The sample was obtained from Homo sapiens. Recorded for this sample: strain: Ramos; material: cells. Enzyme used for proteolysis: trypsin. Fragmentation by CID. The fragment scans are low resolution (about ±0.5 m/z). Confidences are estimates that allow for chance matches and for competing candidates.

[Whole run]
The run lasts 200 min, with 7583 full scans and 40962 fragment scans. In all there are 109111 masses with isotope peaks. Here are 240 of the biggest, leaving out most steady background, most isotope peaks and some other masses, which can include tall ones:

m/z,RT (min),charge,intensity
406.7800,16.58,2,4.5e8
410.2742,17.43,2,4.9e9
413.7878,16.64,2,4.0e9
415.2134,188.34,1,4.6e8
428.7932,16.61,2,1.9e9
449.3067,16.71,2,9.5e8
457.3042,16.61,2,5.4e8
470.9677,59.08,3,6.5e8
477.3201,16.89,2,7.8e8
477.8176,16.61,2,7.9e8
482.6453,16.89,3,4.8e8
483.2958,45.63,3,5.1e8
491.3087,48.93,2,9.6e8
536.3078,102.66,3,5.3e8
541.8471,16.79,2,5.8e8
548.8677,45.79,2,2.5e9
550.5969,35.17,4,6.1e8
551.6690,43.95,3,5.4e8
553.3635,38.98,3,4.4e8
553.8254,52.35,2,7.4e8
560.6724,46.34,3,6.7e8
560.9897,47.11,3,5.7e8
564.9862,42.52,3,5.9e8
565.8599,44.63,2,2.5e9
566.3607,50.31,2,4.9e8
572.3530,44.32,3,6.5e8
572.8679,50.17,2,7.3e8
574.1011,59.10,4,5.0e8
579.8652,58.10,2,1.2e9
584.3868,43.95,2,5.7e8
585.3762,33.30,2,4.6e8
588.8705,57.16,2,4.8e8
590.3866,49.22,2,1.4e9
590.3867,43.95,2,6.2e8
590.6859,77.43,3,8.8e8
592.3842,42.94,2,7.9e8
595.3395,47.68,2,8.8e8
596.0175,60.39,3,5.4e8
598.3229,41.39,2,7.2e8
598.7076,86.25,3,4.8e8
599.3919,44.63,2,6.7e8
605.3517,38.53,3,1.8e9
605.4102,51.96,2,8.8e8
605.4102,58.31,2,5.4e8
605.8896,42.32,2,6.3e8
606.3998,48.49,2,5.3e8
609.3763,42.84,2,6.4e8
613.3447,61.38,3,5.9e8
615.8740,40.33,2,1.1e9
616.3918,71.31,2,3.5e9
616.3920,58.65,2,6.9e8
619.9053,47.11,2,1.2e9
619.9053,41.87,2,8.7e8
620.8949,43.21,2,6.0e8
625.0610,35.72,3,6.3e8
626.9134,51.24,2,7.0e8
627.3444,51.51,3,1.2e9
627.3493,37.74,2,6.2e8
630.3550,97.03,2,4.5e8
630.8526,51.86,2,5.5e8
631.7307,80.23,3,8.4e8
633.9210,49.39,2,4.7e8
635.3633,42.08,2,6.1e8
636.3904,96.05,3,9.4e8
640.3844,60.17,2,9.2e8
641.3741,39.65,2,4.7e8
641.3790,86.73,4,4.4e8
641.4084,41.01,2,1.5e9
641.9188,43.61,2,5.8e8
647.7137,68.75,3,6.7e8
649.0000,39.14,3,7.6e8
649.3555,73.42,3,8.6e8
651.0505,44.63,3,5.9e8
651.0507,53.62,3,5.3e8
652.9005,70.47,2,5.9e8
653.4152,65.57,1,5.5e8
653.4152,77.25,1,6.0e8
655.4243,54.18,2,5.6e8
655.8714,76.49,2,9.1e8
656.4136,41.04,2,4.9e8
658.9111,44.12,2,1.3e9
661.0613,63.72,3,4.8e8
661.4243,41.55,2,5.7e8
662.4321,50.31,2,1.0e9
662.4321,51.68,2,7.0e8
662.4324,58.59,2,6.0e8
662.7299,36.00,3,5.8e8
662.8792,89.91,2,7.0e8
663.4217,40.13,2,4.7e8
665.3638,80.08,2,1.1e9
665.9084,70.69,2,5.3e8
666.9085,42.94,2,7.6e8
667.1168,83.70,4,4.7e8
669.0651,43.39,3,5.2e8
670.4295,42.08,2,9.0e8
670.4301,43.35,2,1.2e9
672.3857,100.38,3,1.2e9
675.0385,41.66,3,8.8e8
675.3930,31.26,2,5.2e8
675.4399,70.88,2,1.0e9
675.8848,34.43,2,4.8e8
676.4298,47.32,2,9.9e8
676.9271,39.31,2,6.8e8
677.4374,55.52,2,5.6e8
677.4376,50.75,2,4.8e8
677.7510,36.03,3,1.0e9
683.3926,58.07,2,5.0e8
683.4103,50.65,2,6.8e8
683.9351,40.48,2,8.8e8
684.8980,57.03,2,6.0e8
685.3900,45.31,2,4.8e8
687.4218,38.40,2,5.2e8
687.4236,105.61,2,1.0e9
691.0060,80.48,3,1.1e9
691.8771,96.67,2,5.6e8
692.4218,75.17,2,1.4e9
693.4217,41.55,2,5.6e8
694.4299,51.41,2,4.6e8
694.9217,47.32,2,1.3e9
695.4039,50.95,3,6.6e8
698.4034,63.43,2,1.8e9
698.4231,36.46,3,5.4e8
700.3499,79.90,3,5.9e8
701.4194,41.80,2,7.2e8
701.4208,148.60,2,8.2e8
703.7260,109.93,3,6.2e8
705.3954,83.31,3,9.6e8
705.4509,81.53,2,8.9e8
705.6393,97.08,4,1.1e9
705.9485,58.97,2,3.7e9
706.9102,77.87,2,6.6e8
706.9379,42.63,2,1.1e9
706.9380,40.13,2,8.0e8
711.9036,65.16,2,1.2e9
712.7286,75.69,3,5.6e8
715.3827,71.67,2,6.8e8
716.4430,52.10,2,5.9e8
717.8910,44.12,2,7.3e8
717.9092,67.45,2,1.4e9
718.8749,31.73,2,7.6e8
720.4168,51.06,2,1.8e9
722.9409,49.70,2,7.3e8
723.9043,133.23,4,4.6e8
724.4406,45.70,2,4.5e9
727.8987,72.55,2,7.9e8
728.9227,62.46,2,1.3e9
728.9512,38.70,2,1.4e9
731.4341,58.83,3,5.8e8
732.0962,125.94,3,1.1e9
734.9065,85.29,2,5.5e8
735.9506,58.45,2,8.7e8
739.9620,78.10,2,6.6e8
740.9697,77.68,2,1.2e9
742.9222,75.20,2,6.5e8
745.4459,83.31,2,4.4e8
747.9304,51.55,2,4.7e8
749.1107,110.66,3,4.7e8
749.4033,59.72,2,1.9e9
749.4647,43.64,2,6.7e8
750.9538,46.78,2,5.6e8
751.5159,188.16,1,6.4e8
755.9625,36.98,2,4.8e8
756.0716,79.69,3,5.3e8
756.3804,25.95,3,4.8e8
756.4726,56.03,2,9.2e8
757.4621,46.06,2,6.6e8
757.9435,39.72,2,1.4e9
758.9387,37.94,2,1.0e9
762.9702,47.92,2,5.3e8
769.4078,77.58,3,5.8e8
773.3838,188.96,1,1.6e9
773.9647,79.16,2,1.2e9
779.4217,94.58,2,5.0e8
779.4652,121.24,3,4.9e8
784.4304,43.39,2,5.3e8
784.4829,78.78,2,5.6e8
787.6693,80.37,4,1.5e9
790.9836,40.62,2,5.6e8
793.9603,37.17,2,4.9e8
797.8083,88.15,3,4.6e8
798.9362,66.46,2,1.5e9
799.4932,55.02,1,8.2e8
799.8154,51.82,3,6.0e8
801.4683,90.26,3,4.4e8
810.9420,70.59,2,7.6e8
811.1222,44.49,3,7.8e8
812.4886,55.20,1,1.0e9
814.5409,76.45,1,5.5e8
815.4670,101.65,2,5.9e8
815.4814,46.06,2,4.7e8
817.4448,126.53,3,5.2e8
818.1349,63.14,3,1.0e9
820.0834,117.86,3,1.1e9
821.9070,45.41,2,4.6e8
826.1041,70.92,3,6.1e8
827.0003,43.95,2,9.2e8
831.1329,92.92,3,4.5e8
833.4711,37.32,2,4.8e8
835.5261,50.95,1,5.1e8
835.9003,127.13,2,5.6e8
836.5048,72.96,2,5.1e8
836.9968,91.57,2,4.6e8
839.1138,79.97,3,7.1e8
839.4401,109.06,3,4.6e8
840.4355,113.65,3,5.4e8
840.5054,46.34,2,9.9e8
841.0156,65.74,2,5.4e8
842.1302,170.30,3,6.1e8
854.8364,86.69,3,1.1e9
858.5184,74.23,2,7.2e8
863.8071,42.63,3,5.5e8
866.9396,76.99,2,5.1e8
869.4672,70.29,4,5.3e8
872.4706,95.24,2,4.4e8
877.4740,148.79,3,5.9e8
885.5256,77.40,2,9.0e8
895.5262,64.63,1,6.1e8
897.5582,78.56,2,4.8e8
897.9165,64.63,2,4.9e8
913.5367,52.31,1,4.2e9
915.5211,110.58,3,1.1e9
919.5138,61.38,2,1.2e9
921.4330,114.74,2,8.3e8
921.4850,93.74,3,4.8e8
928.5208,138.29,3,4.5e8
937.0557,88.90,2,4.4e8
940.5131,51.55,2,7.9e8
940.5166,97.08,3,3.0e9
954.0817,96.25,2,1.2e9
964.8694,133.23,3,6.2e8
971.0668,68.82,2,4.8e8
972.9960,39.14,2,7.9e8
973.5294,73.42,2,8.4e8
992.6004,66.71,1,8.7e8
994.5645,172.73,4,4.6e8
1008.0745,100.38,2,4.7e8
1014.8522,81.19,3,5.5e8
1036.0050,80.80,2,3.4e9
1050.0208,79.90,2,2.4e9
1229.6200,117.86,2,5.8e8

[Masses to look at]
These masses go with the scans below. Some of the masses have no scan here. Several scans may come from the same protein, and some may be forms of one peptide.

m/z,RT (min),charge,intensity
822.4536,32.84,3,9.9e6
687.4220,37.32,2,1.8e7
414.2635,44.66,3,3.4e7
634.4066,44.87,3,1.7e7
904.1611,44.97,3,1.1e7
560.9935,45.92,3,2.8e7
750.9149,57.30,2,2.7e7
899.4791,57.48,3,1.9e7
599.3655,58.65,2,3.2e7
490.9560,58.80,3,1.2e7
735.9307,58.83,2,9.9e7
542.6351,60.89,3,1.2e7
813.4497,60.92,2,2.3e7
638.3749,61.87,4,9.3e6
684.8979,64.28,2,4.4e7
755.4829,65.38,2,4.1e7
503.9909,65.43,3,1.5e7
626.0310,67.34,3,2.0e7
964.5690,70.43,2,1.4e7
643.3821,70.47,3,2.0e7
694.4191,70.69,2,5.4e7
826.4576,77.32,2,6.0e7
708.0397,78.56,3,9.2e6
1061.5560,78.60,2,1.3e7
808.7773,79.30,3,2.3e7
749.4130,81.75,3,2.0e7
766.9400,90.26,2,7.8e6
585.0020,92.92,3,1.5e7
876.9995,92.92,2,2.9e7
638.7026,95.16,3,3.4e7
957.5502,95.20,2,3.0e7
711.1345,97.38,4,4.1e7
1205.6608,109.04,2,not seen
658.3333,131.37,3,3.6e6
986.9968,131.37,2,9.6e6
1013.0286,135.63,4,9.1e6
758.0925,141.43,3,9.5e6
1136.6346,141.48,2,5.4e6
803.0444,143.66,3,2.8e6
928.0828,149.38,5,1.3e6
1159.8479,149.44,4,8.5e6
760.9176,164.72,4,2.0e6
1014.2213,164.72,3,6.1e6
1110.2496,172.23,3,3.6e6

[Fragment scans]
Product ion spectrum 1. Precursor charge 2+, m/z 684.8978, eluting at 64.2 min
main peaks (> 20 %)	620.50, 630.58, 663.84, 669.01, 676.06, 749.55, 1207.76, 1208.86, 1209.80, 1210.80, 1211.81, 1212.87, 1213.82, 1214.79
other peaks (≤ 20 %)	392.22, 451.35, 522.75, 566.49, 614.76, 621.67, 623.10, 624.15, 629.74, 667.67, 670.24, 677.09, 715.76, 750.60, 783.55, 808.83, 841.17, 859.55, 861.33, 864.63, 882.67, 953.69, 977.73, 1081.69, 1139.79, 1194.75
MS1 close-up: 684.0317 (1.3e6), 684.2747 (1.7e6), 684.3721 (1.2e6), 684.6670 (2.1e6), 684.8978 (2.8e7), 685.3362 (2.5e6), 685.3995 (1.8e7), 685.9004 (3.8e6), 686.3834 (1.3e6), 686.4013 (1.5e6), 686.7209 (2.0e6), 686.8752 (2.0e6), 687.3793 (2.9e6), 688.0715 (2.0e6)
Identified fragments:
  749.55 y6
  977.73 y8
  392.22 b1
  620.50 b3
  783.55 b4
  882.67 b5
  953.69 b6
  1081.69 b7
  1194.75 b8
  864.63 y7 or b5-H2O
  676.06 parent-H2O²⁺
  621.67 b3 isotope
  750.60 y6 isotope
Putative peptide: [TMTpro]-SLDYVAQLR
Estimated confidence: 0.99

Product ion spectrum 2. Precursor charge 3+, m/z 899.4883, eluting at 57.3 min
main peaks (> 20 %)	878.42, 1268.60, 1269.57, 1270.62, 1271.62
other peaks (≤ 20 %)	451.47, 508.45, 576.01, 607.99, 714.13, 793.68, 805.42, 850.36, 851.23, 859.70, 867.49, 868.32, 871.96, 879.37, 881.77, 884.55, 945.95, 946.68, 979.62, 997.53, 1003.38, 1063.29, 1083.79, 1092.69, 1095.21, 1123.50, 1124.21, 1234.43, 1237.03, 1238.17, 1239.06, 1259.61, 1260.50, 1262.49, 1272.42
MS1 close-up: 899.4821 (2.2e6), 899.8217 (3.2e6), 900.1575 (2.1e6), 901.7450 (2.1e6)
Identified fragments:
  451.47 y1
  859.70 y9²⁺
  1003.38 y11²⁺
  979.62 b6
  1092.69 b7
  1123.50 b14²⁺
  850.36 b12²⁺ or y9-H2O²⁺
Putative peptide: [TMTpro]-NESGTWIQYGEEK[TMTpro]DK[TMTpro]
Estimated confidence: 0.90

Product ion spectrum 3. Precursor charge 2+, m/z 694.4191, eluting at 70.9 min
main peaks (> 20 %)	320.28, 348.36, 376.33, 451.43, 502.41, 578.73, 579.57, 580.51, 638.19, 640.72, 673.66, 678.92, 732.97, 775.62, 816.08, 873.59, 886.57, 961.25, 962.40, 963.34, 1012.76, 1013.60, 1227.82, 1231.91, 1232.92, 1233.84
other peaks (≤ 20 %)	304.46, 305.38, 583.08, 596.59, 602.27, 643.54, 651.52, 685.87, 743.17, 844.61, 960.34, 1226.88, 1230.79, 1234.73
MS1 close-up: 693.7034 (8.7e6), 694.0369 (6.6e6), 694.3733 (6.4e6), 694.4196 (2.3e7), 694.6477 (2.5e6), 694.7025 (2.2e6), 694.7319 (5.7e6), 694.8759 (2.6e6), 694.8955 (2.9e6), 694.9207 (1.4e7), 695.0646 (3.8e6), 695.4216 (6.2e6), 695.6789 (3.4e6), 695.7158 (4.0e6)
Identified fragments:
  502.41 y4
  844.61 y7
  1012.76 y9
  376.33 b1
  643.54 b4
  886.57 b6
  348.36 a1
  1013.60 y9 isotope
Putative peptide: [TMTpro]-APAVQDLLTR
Estimated confidence: 0.90

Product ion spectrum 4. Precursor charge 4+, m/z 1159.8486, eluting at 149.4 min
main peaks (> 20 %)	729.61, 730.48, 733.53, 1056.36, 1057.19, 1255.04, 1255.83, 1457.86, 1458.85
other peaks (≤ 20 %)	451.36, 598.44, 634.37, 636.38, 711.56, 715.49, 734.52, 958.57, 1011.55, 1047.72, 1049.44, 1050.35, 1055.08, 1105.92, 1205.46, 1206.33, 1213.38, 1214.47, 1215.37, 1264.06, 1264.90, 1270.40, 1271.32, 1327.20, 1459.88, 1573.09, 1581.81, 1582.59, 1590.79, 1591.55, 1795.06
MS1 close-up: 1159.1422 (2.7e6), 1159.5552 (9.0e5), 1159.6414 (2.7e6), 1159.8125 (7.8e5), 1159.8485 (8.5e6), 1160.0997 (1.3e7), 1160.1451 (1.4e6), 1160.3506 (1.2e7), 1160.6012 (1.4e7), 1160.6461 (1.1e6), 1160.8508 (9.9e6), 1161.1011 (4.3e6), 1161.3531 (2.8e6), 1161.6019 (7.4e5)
Identified fragments:
  451.36 y1
  598.44 y2
  711.56 y3
  1457.86 y10
  729.61 y10²⁺
  1056.36 y16²⁺
  1105.92 y17²⁺
  1213.38 y19²⁺
  1270.40 y20²⁺
  634.37 b3
  733.53 b4
  958.57 b6
  1214.47 b22²⁺
  1590.79 b29²⁺
  1011.55 y6-H2O
  715.49 b4-H2O
  1255.04 b23-H2O²⁺
  1581.81 b29-H2O²⁺ or b29-NH3²⁺
  734.52 b4 isotope
  1458.85 y10 isotope
Putative peptide: [TMTpro]-ELSVPQGPGAGAESTGEIINNTVPLENSIPGNC[Carbamidomethyl]C[Carbamidomethyl]SALFK[TMTpro]
Estimated confidence: 0.90

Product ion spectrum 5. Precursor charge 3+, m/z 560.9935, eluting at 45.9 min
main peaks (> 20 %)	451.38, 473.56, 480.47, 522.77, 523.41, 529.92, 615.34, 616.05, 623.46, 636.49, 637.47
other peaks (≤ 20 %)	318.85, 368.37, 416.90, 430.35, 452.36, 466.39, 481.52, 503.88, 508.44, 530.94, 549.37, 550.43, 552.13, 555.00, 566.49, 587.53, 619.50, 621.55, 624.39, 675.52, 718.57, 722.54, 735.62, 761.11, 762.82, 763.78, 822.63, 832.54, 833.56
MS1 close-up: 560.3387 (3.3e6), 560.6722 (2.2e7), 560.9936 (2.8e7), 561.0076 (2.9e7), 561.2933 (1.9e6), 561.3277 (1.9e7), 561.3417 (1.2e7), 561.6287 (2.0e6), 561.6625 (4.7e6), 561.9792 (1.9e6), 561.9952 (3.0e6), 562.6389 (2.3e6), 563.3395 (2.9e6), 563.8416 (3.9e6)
Identified fragments:
  451.38 y1
  508.44 y2
  623.46 y3
  722.54 y4
  430.35 y5²⁺
  503.88 y6²⁺
  675.52 b3
  822.63 b4
  480.47 b5²⁺
  529.92 b6²⁺
  587.53 b7²⁺
  616.05 b8²⁺
  452.36 y1 isotope
  624.39 y3 isotope
Putative peptide: [TMTpro]-IQEFHVDGK[TMTpro]
Estimated confidence: 0.99

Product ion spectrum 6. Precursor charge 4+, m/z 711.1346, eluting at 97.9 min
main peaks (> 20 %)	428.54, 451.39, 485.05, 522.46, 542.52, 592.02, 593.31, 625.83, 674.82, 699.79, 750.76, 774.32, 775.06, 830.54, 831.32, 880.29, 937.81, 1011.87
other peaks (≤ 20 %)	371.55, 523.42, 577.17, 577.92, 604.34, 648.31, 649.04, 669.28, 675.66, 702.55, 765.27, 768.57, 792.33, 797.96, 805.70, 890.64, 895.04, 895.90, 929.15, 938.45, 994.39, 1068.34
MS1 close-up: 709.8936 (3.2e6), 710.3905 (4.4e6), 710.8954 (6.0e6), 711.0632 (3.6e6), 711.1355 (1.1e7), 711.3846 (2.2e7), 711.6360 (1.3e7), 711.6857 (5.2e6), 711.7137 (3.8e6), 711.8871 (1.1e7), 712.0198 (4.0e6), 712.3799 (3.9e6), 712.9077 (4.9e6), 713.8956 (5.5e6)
Identified fragments: -
Putative peptide: no reliable match

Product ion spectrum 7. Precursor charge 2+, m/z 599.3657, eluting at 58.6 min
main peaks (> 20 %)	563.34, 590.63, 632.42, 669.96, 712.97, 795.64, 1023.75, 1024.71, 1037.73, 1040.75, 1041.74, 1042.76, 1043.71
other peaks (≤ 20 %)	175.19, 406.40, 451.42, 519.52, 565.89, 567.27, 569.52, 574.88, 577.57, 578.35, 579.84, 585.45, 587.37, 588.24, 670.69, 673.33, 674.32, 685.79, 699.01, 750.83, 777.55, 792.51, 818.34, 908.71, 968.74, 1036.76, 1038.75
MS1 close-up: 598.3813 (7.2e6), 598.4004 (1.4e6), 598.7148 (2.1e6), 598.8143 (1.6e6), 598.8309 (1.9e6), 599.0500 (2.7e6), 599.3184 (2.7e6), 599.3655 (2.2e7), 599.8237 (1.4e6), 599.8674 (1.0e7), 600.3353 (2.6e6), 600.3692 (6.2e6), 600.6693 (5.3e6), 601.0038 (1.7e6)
Identified fragments:
  175.19 y1
  792.51 y6
  406.40 b1
  519.52 b2
  632.42 b3
  795.64 b4
  908.71 b5
  1023.75 b6
  777.55 b4-H2O
  590.63 parent-H2O²⁺
  1024.71 b6 isotope
Putative peptide: [TMTpro]-TIIYLDR
Estimated confidence: 0.95

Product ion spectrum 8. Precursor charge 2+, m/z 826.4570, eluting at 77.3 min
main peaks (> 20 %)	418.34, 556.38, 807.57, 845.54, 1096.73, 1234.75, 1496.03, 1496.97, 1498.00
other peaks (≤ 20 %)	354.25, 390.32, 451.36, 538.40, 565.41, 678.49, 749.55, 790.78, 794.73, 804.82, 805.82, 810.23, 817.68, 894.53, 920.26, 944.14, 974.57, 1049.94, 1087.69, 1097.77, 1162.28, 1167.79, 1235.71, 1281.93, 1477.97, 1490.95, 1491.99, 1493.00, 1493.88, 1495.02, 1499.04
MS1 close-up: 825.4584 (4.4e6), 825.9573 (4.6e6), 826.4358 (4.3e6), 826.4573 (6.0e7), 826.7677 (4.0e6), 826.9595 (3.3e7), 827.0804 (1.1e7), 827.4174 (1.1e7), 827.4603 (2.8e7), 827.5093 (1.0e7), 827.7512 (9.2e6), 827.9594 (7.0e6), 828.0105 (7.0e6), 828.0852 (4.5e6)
Identified fragments:
  556.38 y5
  845.54 y8
  974.57 y9
  1087.69 y10
  1234.75 y11
  418.34 b1
  565.41 b2
  678.49 b3
  807.57 b4
  894.53 b5
  1096.73 b7
  1167.79 b8
  1477.97 b11
  354.25 y3-NH3
  538.40 y5-H2O
  390.32 a1
  817.68 parent-H2O²⁺
  1097.77 b7 isotope
  1235.71 y11 isotope
Putative peptide: [TMTpro]-LFLESSDANPVR
Estimated confidence: 0.99

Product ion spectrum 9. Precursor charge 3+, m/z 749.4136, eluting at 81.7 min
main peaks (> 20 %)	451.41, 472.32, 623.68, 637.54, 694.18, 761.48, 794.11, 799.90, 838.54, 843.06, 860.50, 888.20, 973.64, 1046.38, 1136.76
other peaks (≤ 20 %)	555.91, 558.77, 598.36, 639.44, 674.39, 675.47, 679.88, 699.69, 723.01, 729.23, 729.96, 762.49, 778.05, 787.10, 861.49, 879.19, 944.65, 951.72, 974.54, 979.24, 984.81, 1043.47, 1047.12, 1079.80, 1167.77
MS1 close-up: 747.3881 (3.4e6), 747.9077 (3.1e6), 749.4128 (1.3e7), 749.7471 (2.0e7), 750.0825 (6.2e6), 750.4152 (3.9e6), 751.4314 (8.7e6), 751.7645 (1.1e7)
Identified fragments:
  472.32 y4
  674.39 y6
  761.48 y7
  860.50 y8
  973.64 y9
  555.91 y10²⁺
  1167.77 y11
  675.47 b3
  838.54 b4
  951.72 b5
  1079.80 b6
  1136.76 b7
  637.54 b8²⁺
  694.18 b9²⁺
  888.20 b13²⁺
  944.65 b14²⁺
  639.44 y12-H2O²⁺
  879.19 b13-H2O²⁺
  979.24 b15-H2O²⁺
  762.49 y7 isotope
  861.49 y8 isotope
  974.54 y9 isotope
Putative peptide: [TMTpro]-ELQYLQGHLVSSDLSPR
Estimated confidence: 0.99

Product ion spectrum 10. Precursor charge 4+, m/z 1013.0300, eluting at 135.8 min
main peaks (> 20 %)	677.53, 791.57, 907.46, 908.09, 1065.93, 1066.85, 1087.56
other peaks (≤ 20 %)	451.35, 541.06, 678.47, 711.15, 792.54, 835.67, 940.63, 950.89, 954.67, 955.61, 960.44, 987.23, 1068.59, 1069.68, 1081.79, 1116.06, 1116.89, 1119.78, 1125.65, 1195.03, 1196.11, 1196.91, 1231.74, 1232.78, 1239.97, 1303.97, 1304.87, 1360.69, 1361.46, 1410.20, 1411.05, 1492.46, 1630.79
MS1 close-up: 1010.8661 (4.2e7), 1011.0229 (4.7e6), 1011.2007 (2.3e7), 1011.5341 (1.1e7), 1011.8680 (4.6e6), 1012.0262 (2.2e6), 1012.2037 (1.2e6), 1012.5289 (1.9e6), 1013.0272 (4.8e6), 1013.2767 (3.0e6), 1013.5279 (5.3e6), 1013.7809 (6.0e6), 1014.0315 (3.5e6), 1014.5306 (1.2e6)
Identified fragments:
  451.35 y1
  677.53 y3
  791.57 y4
  954.67 y5
  1068.59 y6
  1231.74 y7
  960.44 y13²⁺
  541.06 b4²⁺
  835.67 b9²⁺
  950.89 b11²⁺
  1065.93 b13²⁺
  1116.06 b14²⁺
  1239.97 b16²⁺
  1303.97 b17²⁺
  1360.69 b18²⁺
  1410.20 b19²⁺
  678.47 y3 isotope
  792.54 y4 isotope
  955.61 y5 isotope
  1069.68 y6 isotope
  1232.78 y7 isotope
Putative peptide: [TMTpro]-TK[TMTpro]LEPESYLDDMVTC[Carbamidomethyl]SQIVYNYNPEK[TMTpro]
Estimated confidence: 0.99

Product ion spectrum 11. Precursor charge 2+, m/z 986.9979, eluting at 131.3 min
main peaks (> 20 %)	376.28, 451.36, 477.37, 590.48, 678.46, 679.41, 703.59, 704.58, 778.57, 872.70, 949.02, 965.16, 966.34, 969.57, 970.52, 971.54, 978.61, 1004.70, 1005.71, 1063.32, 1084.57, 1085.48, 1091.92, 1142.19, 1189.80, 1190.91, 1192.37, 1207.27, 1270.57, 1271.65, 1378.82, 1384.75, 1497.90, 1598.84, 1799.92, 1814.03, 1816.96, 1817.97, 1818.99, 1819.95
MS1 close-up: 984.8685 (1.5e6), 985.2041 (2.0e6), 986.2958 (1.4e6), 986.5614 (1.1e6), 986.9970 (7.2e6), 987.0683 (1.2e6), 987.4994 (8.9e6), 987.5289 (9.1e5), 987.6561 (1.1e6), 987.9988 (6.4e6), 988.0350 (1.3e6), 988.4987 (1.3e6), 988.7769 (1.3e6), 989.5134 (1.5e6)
Identified fragments:
  969.57 y8
  1084.57 y9
  1270.57 y10
  376.28 b1
  477.37 b2
  590.48 b3
  703.59 b4
  1004.70 b6
  1189.80 b8
  872.70 b5-NH3
  1085.48 y9 isotope
Putative peptide: [TMTpro]-ATILWDNAFSEMDR
Estimated confidence: 0.99

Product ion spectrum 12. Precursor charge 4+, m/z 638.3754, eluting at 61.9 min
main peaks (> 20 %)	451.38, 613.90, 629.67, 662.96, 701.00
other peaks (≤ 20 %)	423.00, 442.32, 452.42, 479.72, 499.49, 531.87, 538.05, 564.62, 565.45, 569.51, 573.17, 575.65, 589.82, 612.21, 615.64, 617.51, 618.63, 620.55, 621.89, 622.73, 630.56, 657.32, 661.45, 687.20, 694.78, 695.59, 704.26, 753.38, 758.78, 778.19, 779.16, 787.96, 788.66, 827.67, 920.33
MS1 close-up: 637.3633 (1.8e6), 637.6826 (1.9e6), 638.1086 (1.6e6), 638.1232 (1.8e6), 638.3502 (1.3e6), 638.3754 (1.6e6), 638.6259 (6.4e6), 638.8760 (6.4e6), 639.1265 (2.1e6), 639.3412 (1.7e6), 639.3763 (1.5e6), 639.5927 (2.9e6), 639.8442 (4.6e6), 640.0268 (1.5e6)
Identified fragments:
  451.38 y1
  442.32 y2²⁺
  499.49 y3²⁺
  687.20 y6²⁺
  787.96 y8²⁺
  589.82 b8²⁺
  704.26 b10²⁺
  701.00 b13³⁺
  452.42 y1 isotope
Putative peptide: K[TMTpro]DEISVDSLDFNK[TMTpro]K[TMTpro]
Estimated confidence: 0.55
Lower-ranked matches: [TMTpro]-KDEISVDSLDFNK[TMTpro]K[TMTpro] 0.15
These differ only in where the modification sits.

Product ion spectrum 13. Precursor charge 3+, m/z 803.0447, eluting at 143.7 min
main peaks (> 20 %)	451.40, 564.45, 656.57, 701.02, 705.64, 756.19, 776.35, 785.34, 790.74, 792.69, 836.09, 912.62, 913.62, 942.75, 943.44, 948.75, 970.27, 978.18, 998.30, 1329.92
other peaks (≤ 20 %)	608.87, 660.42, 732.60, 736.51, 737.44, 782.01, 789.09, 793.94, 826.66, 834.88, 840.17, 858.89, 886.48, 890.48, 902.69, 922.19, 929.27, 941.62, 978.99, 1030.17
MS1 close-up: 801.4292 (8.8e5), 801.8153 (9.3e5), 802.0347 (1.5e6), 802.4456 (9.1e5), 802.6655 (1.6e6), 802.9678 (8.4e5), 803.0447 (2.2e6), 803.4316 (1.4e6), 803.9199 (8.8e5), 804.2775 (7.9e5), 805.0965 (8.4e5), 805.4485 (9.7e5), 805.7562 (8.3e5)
Identified fragments:
  451.40 y1
  564.45 y2
  826.66 y4
  705.64 y11²⁺
  756.19 y12²⁺
  836.09 y13²⁺
  929.27 y14²⁺
  737.44 b5
  998.30 b7
Putative peptide: [Acetyl]-STC[Carbamidomethyl]C[Carbamidomethyl]WC[Carbamidomethyl]TPGGASTIDFLK[TMTpro]
Estimated confidence: 0.90

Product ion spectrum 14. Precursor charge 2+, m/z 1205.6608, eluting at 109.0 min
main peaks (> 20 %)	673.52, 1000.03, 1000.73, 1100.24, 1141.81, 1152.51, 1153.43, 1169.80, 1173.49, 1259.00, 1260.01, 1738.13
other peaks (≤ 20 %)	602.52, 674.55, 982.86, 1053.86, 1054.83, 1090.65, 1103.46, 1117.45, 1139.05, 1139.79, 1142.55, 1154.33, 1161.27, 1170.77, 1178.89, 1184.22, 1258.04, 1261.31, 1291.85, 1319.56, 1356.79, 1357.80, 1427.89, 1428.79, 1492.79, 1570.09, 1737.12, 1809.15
Identified fragments:
  673.52 y6
  1356.79 y13
  1427.89 y14
  602.52 b3
  982.86 b7
  1053.86 b8
  1737.12 b15 or y17
  674.55 y6 isotope
  1428.79 y14 isotope
Putative peptide: [TMTpro]-ALLAPLVAPEAGEAEPGSQER as its M+1 isotope
Estimated confidence: 0.55
Lower-ranked matches: [TMTpro]-ALLAPLVAPEAGEAEPGSQ[Deamidated]ER 0.15
A deamidated peptide is hard to tell from a heavier isotope of the unmodified one.

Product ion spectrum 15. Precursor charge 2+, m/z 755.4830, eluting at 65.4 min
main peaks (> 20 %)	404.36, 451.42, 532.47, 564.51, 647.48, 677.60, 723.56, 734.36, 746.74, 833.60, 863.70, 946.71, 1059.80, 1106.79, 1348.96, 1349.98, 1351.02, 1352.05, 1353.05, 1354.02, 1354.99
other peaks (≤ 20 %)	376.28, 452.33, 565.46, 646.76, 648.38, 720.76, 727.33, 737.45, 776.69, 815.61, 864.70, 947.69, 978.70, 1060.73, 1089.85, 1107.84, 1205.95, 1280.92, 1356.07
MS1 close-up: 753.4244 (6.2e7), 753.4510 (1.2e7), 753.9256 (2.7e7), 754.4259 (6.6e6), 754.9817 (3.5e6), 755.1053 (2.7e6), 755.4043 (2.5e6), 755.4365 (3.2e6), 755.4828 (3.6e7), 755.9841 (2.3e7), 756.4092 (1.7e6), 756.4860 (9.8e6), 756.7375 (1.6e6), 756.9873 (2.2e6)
Identified fragments:
  451.42 y1
  564.51 y2
  677.60 y3
  776.69 y4
  863.70 y5
  978.70 y6
  1106.79 y7
  404.36 b1
  532.47 b2
  647.48 b3
  734.36 b4
  833.60 b5
  946.71 b6
  1059.80 b7
  815.61 b5-H2O
  376.28 a1
  746.74 parent-H2O²⁺
  452.33 y1 isotope
  565.46 y2 isotope
  648.38 b3 isotope
  864.70 y5 isotope
  947.69 b6 isotope
  1060.73 b7 isotope
  1107.84 y7 isotope
Putative peptide: [TMTpro]-VQDSVLIK[TMTpro]
Estimated confidence: 0.99

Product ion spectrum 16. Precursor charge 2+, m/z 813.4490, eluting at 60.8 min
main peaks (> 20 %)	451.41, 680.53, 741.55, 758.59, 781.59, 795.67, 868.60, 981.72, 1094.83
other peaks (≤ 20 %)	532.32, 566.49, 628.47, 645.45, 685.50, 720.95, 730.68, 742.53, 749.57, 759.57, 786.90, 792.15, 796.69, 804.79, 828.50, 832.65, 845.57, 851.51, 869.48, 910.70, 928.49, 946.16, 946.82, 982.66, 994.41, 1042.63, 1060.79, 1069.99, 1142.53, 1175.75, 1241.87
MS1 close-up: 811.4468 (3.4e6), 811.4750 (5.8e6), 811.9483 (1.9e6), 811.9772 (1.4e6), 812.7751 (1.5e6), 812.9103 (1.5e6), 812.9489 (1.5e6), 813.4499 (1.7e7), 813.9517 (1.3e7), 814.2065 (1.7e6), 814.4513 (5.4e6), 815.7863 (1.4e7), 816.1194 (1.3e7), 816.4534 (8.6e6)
Identified fragments:
  451.41 y1
  566.49 y2
  680.53 y3
  781.59 y4
  868.60 y5
  981.72 y6
  1094.83 y7
  1241.87 y8
  685.50 y9²⁺
  720.95 y10²⁺
  532.32 b5
  645.45 b6
  758.59 b7
  845.57 b8
  946.82 b9
  1060.79 b10
  1175.75 b11
  851.51 y5-NH3
  628.47 b6-NH3
  741.55 b7-NH3
  828.50 b8-NH3
  1042.63 b10-H2O
  804.79 parent-H2O²⁺
  742.53 b7-NH3 isotope
  759.57 b7 isotope
  869.48 y5 isotope
  982.66 y6 isotope
Putative peptide: NAAQFLLSTNDK[TMTpro]
Estimated confidence: 0.99

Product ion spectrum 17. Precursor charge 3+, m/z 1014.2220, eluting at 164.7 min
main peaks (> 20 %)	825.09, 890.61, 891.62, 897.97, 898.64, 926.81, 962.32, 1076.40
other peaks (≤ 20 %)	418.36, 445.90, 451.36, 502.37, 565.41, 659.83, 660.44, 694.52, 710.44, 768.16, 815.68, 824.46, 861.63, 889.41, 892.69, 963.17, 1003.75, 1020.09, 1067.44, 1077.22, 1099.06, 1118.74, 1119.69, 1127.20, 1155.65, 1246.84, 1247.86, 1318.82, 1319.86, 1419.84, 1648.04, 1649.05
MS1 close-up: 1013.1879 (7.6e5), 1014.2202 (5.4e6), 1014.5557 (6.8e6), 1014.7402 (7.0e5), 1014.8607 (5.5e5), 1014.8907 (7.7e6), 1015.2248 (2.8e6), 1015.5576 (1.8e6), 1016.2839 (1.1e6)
Identified fragments:
  451.36 y1
  565.41 y3
  694.52 y4
  890.61 y6
  445.90 y6²⁺
  1003.75 y7
  502.37 y7²⁺
  1118.74 y8
  1246.84 y10
  418.36 b1
  861.63 b5
  1318.82 b9
  1419.84 b10
  710.44 b10²⁺
  768.16 b11²⁺
  1648.04 b12
  824.46 b12²⁺
  897.97 b13²⁺
  926.81 b14²⁺
  962.32 b15²⁺
  1076.40 b17²⁺
  815.68 b12-H2O²⁺
  1067.44 b17-H2O²⁺
  891.62 y6 isotope
  1119.69 y8 isotope
  1247.86 y10 isotope
  1319.86 b9 isotope
  1649.05 b12 isotope
Putative peptide: [TMTpro]-INLSEQTDITDLFGADLPVEGGK[TMTpro]
Estimated confidence: 0.99

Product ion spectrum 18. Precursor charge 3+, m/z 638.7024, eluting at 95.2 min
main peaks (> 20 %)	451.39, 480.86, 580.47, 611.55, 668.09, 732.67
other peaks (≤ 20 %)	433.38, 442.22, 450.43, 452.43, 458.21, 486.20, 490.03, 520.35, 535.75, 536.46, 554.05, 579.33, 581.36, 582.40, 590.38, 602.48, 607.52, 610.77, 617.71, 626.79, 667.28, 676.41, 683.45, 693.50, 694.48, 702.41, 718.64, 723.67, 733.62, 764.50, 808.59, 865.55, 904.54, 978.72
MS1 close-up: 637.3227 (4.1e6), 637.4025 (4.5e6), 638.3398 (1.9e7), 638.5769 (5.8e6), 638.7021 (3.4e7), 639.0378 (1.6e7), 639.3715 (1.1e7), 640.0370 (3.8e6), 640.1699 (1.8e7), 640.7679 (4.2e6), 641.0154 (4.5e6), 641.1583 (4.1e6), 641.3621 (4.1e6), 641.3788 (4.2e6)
Identified fragments:
  451.39 y1
  580.47 y2
  693.50 y3
  808.59 y4
  520.35 b2
  764.50 b4
  865.55 b5
  978.72 b6
  490.03 b6²⁺
  554.05 b7²⁺
  611.55 b8²⁺
  668.09 b9²⁺
  732.67 b10²⁺
  480.86 b6-H2O²⁺
  602.48 b8-H2O²⁺
  723.67 b10-H2O²⁺
  452.43 y1 isotope
  581.36 y2 isotope
Putative peptide: [TMTpro]-SQPFTLQDLEK[TMTpro]
Estimated confidence: 0.99

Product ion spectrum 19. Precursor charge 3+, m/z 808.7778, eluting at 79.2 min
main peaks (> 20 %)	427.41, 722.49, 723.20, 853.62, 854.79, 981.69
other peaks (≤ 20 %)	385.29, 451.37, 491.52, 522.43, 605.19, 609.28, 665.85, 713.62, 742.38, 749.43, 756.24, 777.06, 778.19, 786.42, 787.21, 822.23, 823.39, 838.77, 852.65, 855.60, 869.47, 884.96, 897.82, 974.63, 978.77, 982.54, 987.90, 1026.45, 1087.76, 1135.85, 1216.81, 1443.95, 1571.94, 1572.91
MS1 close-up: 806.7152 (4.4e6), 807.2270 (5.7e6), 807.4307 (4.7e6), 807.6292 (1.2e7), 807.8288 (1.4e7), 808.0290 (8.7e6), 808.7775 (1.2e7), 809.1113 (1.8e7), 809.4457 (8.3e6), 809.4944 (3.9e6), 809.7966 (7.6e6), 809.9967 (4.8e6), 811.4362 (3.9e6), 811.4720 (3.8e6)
Identified fragments:
  451.37 y1
  522.43 y2
  853.62 y5
  427.41 y5²⁺
  981.69 y6
  491.52 y6²⁺
  605.19 y8²⁺
  838.77 y12²⁺
  749.43 b5
  974.63 b7
  1087.76 b8
  1216.81 b9
  665.85 b10²⁺
  1443.95 b11
  722.49 b11²⁺
  1571.94 b12
  786.42 b12²⁺
  713.62 b11-H2O²⁺
  978.77 b16-H2O²⁺
  609.28 b9²⁺ or y3
  854.79 y5 isotope
  982.54 y6 isotope
  1572.91 b12 isotope
Putative peptide: [TMTpro]-GQDGSPQIENIQPFSAK[TMTpro]
Estimated confidence: 0.99

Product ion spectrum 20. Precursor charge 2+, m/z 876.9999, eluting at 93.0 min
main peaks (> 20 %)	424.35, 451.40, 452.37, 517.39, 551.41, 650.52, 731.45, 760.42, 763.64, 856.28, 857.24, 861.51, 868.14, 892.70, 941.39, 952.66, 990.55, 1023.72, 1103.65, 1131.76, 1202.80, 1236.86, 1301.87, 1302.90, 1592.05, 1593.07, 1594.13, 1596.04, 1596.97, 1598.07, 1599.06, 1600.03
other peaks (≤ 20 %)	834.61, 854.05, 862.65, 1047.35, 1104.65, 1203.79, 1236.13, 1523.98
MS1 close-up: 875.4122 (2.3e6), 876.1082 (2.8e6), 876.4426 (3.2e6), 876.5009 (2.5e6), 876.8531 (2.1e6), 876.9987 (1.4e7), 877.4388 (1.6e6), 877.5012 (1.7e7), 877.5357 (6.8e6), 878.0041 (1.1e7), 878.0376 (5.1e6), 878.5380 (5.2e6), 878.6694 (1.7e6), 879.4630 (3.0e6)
Identified fragments:
  517.39 y5
  760.42 y8
  861.51 y9
  990.55 y10
  1103.65 y11
  1202.80 y12
  1301.87 y13
  452.37 b1
  551.41 b2
  650.52 b3
  763.64 b4
  892.70 b5
  1236.86 b9
  424.35 a1
  868.14 parent-H2O²⁺
  862.65 y9 isotope
  1104.65 y11 isotope
  1203.79 y12 isotope
  1302.90 y13 isotope
Putative peptide: [TMTpro]-FVVLETGGEAGITR
Estimated confidence: 0.99

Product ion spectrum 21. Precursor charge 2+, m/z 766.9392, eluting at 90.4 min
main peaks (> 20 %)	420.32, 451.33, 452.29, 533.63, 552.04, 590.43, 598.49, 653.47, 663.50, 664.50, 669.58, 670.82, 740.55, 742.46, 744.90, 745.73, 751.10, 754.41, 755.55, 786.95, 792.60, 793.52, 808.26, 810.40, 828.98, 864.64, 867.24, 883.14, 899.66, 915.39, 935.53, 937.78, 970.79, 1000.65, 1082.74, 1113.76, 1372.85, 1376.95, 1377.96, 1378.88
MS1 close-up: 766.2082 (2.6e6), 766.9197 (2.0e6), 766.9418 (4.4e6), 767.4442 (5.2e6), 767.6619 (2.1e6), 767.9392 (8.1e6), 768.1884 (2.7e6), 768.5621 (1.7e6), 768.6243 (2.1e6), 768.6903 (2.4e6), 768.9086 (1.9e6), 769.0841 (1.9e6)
Identified fragments:
  451.33 y1
  598.49 y2
  669.58 y3
  740.55 y4
  1000.65 y6
  1113.76 y7
  420.32 b1
  793.52 b4
  864.64 b5
  935.53 b6
  1082.74 b7
  452.29 y1 isotope
Putative peptide: [TMTpro]-DLMEAAFK[TMTpro]
Estimated confidence: 0.99

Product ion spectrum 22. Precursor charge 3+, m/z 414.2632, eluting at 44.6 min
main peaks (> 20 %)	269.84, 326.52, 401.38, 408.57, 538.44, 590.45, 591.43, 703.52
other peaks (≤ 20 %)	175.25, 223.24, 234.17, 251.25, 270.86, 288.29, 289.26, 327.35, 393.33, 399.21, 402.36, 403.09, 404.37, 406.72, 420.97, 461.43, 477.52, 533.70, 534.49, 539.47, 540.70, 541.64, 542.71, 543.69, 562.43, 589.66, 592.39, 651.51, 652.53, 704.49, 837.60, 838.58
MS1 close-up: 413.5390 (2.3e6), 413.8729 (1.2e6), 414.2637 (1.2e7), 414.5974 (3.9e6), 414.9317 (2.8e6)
Identified fragments:
  175.25 y1
  288.29 y2
  401.38 y3
  538.44 y4
  269.84 y4²⁺
  651.51 y5
  326.52 y5²⁺
  837.60 y7
  404.37 b1
  461.43 b2
  590.45 b3
  703.52 b4
  420.97 b5²⁺
  477.52 b6²⁺
  562.43 a3
  408.57 parent-H2O³⁺
  402.36 y3 isotope
  539.47 y4 isotope
  591.43 b3 isotope
  704.49 b4 isotope
Putative peptide: [TMTpro]-VGEIHLLR
Estimated confidence: 0.99

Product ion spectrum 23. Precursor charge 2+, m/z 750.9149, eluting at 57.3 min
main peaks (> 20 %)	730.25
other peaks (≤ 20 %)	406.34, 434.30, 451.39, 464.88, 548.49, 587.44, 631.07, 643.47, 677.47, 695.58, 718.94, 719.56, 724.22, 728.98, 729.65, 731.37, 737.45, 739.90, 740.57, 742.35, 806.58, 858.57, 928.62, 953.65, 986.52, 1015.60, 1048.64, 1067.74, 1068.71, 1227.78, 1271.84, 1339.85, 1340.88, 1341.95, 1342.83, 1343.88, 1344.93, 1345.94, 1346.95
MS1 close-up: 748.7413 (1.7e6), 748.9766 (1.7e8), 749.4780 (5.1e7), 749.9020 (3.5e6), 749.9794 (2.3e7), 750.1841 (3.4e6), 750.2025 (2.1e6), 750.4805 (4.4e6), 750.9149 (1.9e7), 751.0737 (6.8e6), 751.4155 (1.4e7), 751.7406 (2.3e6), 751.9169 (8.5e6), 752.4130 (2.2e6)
Identified fragments:
  643.47 y5
  806.58 y6
  953.65 y7
  1067.74 y8
  434.30 b1
  548.49 b2
  695.58 b3
  858.57 b4
  986.52 b5
  1227.78 b7
  677.47 b3-H2O
  406.34 a1
  1068.71 y8 isotope
Putative peptide: [TMTpro]-ENFYQLQVR
Estimated confidence: 0.90

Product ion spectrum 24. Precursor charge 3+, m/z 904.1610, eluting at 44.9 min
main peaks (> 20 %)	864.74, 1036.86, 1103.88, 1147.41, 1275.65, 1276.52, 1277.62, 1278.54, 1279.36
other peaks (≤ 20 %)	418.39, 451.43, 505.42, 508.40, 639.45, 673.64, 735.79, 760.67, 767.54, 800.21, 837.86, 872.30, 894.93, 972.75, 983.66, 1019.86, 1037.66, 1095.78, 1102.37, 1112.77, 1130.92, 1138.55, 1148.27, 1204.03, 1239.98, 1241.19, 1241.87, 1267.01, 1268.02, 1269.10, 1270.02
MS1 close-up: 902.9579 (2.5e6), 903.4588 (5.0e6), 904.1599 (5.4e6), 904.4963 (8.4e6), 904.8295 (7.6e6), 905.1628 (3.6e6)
Identified fragments:
  451.43 y1
  508.40 y2
  639.45 y3
  767.54 y4
  983.66 y6
  1112.77 y7
  837.86 y9²⁺
  894.93 y10²⁺
  1019.86 y12²⁺
  1103.88 y14²⁺
  1147.41 y15²⁺
  418.39 b1
  505.42 b2
  673.64 b4
  760.67 b5
  1037.66 b7
  735.79 b8²⁺
  800.21 b9²⁺
  864.74 b10²⁺
  972.75 b12²⁺
  1036.86 b13²⁺
  1102.37 b14²⁺
  1130.92 b15²⁺
Putative peptide: [TMTpro]-ISPASYNK[TMTpro]EESEQMGK[TMTpro]
Estimated confidence: 0.99

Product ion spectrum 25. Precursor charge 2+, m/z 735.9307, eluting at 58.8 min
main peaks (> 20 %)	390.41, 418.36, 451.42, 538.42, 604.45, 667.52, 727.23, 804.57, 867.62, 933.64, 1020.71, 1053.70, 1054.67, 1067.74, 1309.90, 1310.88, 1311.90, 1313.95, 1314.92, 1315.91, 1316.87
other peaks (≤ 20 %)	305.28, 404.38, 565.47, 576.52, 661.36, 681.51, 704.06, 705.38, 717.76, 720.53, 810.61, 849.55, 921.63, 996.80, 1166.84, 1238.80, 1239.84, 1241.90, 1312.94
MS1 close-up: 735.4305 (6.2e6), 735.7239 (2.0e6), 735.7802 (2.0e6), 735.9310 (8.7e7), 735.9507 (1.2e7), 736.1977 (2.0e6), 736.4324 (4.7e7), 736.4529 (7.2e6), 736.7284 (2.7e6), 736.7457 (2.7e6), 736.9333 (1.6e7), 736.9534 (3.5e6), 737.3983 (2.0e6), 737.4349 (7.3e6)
Identified fragments:
  451.42 y1
  538.42 y2
  667.52 y3
  867.62 y5
  1053.70 y6
  418.36 b1
  604.45 b2
  804.57 b4
  933.64 b5
  1020.71 b6
  720.53 y4-H2O
  849.55 y5-H2O
  390.41 a1
  576.52 a2
  705.38 a3
  727.23 parent-H2O²⁺
  1054.67 y6 isotope
Putative peptide: [TMTpro]-LWEAESK[TMTpro]
Estimated confidence: 0.95

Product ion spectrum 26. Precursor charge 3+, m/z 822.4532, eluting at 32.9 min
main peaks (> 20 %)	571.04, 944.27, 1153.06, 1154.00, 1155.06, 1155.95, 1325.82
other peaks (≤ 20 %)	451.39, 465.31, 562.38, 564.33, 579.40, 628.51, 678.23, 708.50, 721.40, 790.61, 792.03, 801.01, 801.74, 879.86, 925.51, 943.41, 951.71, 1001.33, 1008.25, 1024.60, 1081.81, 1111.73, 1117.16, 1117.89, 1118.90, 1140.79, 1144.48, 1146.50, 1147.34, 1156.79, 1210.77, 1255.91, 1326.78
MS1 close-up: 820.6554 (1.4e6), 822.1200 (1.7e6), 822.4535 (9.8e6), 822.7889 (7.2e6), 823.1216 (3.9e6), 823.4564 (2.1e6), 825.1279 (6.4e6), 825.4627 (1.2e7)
Identified fragments:
  451.39 y1
  579.40 y2
  708.50 y3
  1140.79 y4
  571.04 y4²⁺
  1255.91 y5
  628.51 y5²⁺
  678.23 y6²⁺
  721.40 y7²⁺
  951.71 y11²⁺
  1001.33 y12²⁺
  465.31 b1
  564.33 b2
  925.51 b5
  1024.60 b6
  1111.73 b7
  1210.77 b8
  1325.82 b9
  879.86 b10²⁺
  944.27 b11²⁺
  1008.25 b12²⁺
  562.38 y2-NH3
  1326.78 b9 isotope
Putative peptide: [TMTpro]-C[Carbamidomethyl]VSC[Carbamidomethyl]NVSVDK[TMTpro]EQK[TMTpro]
Estimated confidence: 0.99

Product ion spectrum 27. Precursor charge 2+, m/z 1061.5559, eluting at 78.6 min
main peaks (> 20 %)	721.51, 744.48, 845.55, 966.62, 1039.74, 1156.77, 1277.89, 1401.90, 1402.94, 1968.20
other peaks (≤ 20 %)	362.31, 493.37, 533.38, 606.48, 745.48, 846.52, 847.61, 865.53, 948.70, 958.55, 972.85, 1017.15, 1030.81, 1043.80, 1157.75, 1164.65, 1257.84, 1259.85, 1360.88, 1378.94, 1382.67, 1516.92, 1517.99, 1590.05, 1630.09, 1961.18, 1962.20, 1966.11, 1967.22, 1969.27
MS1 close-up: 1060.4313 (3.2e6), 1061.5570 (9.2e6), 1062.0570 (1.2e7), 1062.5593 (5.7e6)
Identified fragments:
  533.38 y4
  744.48 y6
  845.55 y7
  958.55 y8
  1156.77 y10
  1257.84 y11
  1401.90 y13
  1516.92 y14
  1630.09 y15
  362.31 b1
  493.37 b2
  606.48 b3
  721.51 b4
  865.53 b6
  966.62 b7
  1164.65 b9
  1277.89 b10
  1378.94 b11
  1590.05 b13
  948.70 b7-H2O
  1259.85 b10-H2O
  1360.88 b11-H2O
  745.48 y6 isotope
  846.52 y7 isotope
  1157.75 y10 isotope
  1402.94 y13 isotope
  1517.99 y14 isotope
Putative peptide: [TMTpro]-GMIDGSTPTITPNPNFR
Estimated confidence: 0.99

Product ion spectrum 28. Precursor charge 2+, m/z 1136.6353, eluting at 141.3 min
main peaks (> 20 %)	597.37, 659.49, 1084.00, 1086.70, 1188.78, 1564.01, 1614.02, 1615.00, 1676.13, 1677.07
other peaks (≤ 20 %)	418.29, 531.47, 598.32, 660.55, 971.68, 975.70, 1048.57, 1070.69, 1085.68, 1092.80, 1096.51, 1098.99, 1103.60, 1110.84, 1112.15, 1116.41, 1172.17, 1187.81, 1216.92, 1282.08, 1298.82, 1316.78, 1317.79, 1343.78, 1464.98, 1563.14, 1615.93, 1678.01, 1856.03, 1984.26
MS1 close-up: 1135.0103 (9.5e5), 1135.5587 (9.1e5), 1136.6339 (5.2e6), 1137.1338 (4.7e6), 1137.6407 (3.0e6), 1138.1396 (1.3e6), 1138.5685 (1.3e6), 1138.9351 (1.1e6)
Identified fragments:
  597.37 y5
  1085.68 y9
  1614.02 y14
  418.29 b1
  531.47 b2
  659.49 b3
  971.68 b6
  1187.81 b8
  1316.78 b9
  1563.14 b11
  1676.13 b12
  1298.82 b9-H2O
  1984.26 b15-NH3
  598.32 y5 isotope
  660.55 b3 isotope
  1317.79 b9 isotope
Putative peptide: [TMTpro]-ILQPNTTDEFVIPLDPR
Estimated confidence: 0.99

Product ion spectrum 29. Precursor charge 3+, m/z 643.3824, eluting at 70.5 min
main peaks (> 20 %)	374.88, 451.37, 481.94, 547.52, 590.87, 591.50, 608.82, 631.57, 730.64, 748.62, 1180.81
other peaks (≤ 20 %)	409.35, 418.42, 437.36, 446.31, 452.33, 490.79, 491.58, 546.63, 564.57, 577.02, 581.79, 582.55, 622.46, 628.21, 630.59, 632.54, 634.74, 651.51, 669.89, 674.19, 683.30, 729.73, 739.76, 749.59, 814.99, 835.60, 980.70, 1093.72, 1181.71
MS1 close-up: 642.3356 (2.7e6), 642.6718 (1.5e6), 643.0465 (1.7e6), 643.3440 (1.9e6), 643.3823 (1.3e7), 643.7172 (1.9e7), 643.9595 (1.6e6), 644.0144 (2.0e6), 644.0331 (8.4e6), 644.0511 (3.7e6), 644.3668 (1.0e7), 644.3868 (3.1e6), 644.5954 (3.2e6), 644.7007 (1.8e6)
Identified fragments:
  451.37 y1
  564.57 y2
  651.51 y3
  748.62 y4
  374.88 y4²⁺
  835.60 y5
  418.42 y5²⁺
  980.70 b7
  490.79 b7²⁺
  1093.72 b8
  547.52 b8²⁺
  1180.81 b9
  590.87 b9²⁺
  683.30 b11²⁺
  739.76 b12²⁺
  446.31 b6-H2O²⁺
  481.94 b7-H2O²⁺
  630.59 b10-H2O²⁺
  674.19 b11-H2O²⁺
  730.64 b12-H2O²⁺
  452.33 y1 isotope
  749.59 y4 isotope
  1181.71 b9 isotope
Putative peptide: [TMTpro]-SLETSSALSPSLK[TMTpro]
Estimated confidence: 0.99

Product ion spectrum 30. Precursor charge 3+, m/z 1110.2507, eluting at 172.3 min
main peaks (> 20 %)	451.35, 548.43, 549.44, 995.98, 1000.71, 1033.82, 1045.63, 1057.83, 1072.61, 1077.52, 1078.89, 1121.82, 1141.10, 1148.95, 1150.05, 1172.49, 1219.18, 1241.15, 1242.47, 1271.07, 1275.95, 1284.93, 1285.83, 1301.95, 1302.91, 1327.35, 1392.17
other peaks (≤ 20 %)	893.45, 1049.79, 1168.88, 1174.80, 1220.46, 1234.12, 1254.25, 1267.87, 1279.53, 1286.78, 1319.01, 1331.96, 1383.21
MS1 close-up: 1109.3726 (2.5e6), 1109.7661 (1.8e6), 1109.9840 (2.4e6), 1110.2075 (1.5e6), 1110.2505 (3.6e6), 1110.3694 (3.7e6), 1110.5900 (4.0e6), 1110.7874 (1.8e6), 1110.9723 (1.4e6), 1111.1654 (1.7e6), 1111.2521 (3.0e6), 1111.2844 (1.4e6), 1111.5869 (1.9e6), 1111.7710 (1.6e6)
Identified fragments:
  451.35 y1
  548.43 y2
  1033.82 y7
  1331.96 y11
  1121.82 b7
  1284.93 b8
  1148.95 b18²⁺
  549.44 y2 isotope
  1285.83 b8 isotope
Putative peptide: [TMTpro]-C[Carbamidomethyl]ESLVDIYSQLQQEVGAAGGELEPK[TMTpro]
Estimated confidence: 0.90

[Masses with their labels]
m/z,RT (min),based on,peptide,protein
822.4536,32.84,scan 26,[TMTpro]-C[Carbamidomethyl]VSC[Carbamidomethyl]NVSVDK[TMTpro]EQK[TMTpro],MIS18A
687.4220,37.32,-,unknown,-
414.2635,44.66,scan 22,[TMTpro]-VGEIHLLR,STAT6
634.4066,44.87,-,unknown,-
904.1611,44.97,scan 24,[TMTpro]-ISPASYNK[TMTpro]EESEQMGK[TMTpro],SETX
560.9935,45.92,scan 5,[TMTpro]-IQEFHVDGK[TMTpro],SETX
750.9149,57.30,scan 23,[TMTpro]-ENFYQLQVR,SETX
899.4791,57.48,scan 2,[TMTpro]-NESGTWIQYGEEK[TMTpro]DK[TMTpro],ZC3HAV1
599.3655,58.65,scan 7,[TMTpro]-TIIYLDR,MDN1
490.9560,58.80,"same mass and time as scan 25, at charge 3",[TMTpro]-LWEAESK[TMTpro],MIS18A
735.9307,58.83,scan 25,[TMTpro]-LWEAESK[TMTpro],MIS18A
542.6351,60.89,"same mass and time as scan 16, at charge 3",NAAQFLLSTNDK[TMTpro],PPP2R2A
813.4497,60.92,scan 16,NAAQFLLSTNDK[TMTpro],PPP2R2A
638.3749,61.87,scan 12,K[TMTpro]DEISVDSLDFNK[TMTpro]K[TMTpro] (uncertain),"PPP2R2A (or a close relative), if the peptide is right"
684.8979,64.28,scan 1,[TMTpro]-SLDYVAQLR,SETX
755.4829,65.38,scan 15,[TMTpro]-VQDSVLIK[TMTpro],SETX
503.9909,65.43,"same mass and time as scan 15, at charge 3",[TMTpro]-VQDSVLIK[TMTpro],SETX
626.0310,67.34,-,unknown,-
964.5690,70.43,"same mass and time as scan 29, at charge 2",[TMTpro]-SLETSSALSPSLK[TMTpro],SETX
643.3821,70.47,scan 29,[TMTpro]-SLETSSALSPSLK[TMTpro],SETX
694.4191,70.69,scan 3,[TMTpro]-APAVQDLLTR,MDN1
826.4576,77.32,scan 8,[TMTpro]-LFLESSDANPVR,MDN1
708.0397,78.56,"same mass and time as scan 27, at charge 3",[TMTpro]-GMIDGSTPTITPNPNFR,MDN1
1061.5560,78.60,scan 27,[TMTpro]-GMIDGSTPTITPNPNFR,MDN1
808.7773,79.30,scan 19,[TMTpro]-GQDGSPQIENIQPFSAK[TMTpro],STAT6
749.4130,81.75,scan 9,[TMTpro]-ELQYLQGHLVSSDLSPR,MDN1
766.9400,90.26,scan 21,[TMTpro]-DLMEAAFK[TMTpro],MDN1
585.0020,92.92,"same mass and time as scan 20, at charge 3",[TMTpro]-FVVLETGGEAGITR,ZC3HAV1
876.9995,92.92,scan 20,[TMTpro]-FVVLETGGEAGITR,ZC3HAV1
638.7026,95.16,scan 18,[TMTpro]-SQPFTLQDLEK[TMTpro],MDN1
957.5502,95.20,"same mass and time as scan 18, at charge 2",[TMTpro]-SQPFTLQDLEK[TMTpro],MDN1
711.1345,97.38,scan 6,unknown,-
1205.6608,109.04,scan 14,[TMTpro]-ALLAPLVAPEAGEAEPGSQER as its M+1 isotope (uncertain),"KLC2, if the peptide is right"
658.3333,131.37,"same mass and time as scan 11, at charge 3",[TMTpro]-ATILWDNAFSEMDR,STAT6
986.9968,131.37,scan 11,[TMTpro]-ATILWDNAFSEMDR,STAT6
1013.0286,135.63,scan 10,[TMTpro]-TK[TMTpro]LEPESYLDDMVTC[Carbamidomethyl]SQIVYNYNPEK[TMTpro],SETX
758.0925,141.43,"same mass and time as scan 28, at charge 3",[TMTpro]-ILQPNTTDEFVIPLDPR,MDN1
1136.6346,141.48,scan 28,[TMTpro]-ILQPNTTDEFVIPLDPR,MDN1
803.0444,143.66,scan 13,[Acetyl]-STC[Carbamidomethyl]C[Carbamidomethyl]WC[Carbamidomethyl]TPGGASTIDFLK[TMTpro],SETX
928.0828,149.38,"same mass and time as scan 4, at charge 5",[TMTpro]-ELSVPQGPGAGAESTGEIINNTVPLENSIPGNC[Carbamidomethyl]C[Carbamidomethyl]SALFK[TMTpro],STAT6
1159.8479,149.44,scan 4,[TMTpro]-ELSVPQGPGAGAESTGEIINNTVPLENSIPGNC[Carbamidomethyl]C[Carbamidomethyl]SALFK[TMTpro],STAT6
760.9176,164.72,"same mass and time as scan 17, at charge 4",[TMTpro]-INLSEQTDITDLFGADLPVEGGK[TMTpro],MDN1
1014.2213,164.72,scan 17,[TMTpro]-INLSEQTDITDLFGADLPVEGGK[TMTpro],MDN1
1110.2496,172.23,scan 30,[TMTpro]-C[Carbamidomethyl]ESLVDIYSQLQQEVGAAGGELEPK[TMTpro],STAT6

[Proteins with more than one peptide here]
- Scans 1, 5, 10, 13, 15, 23, 24 and 29: 8 peptides of Probable helicase senataxin (SETX, Q7Z333). These scans cover residues 2-19, 338-363, 614-629, 652-659, 886-894, 1303-1311, 1613-1625 and 1770-1778 of its 2677 residues.
- Scans 2 and 20: 2 peptides of Zinc finger CCCH-type antiviral protein 1 (ZC3HAV1, Q7Z2W4). These scans cover residues 49-62 and 613-627 of its 902 residues.
- Scans 3, 7, 8, 9, 17, 18, 21, 27 and 28: 9 peptides of Midasin (MDN1, Q9NU22). These scans cover residues 126-137, 147-154, 250-266, 1777-1799, 2271-2287, 2478-2488, 2582-2598, 2634-2640 and 3340-3349 of its 5596 residues.
- Scans 4, 11, 19, 22 and 30: 5 peptides of Signal transducer and activator of transcription 6 (STAT6, P42226). These scans cover residues 141-148, 228-252, 323-361, 424-437 and 579-595 of its 847 residues.
- Scans 25 and 26: 2 peptides of Protein Mis18-alpha (MIS18A, Q9NYP9). These scans cover residues 112-124 and 219-225 of its 233 residues.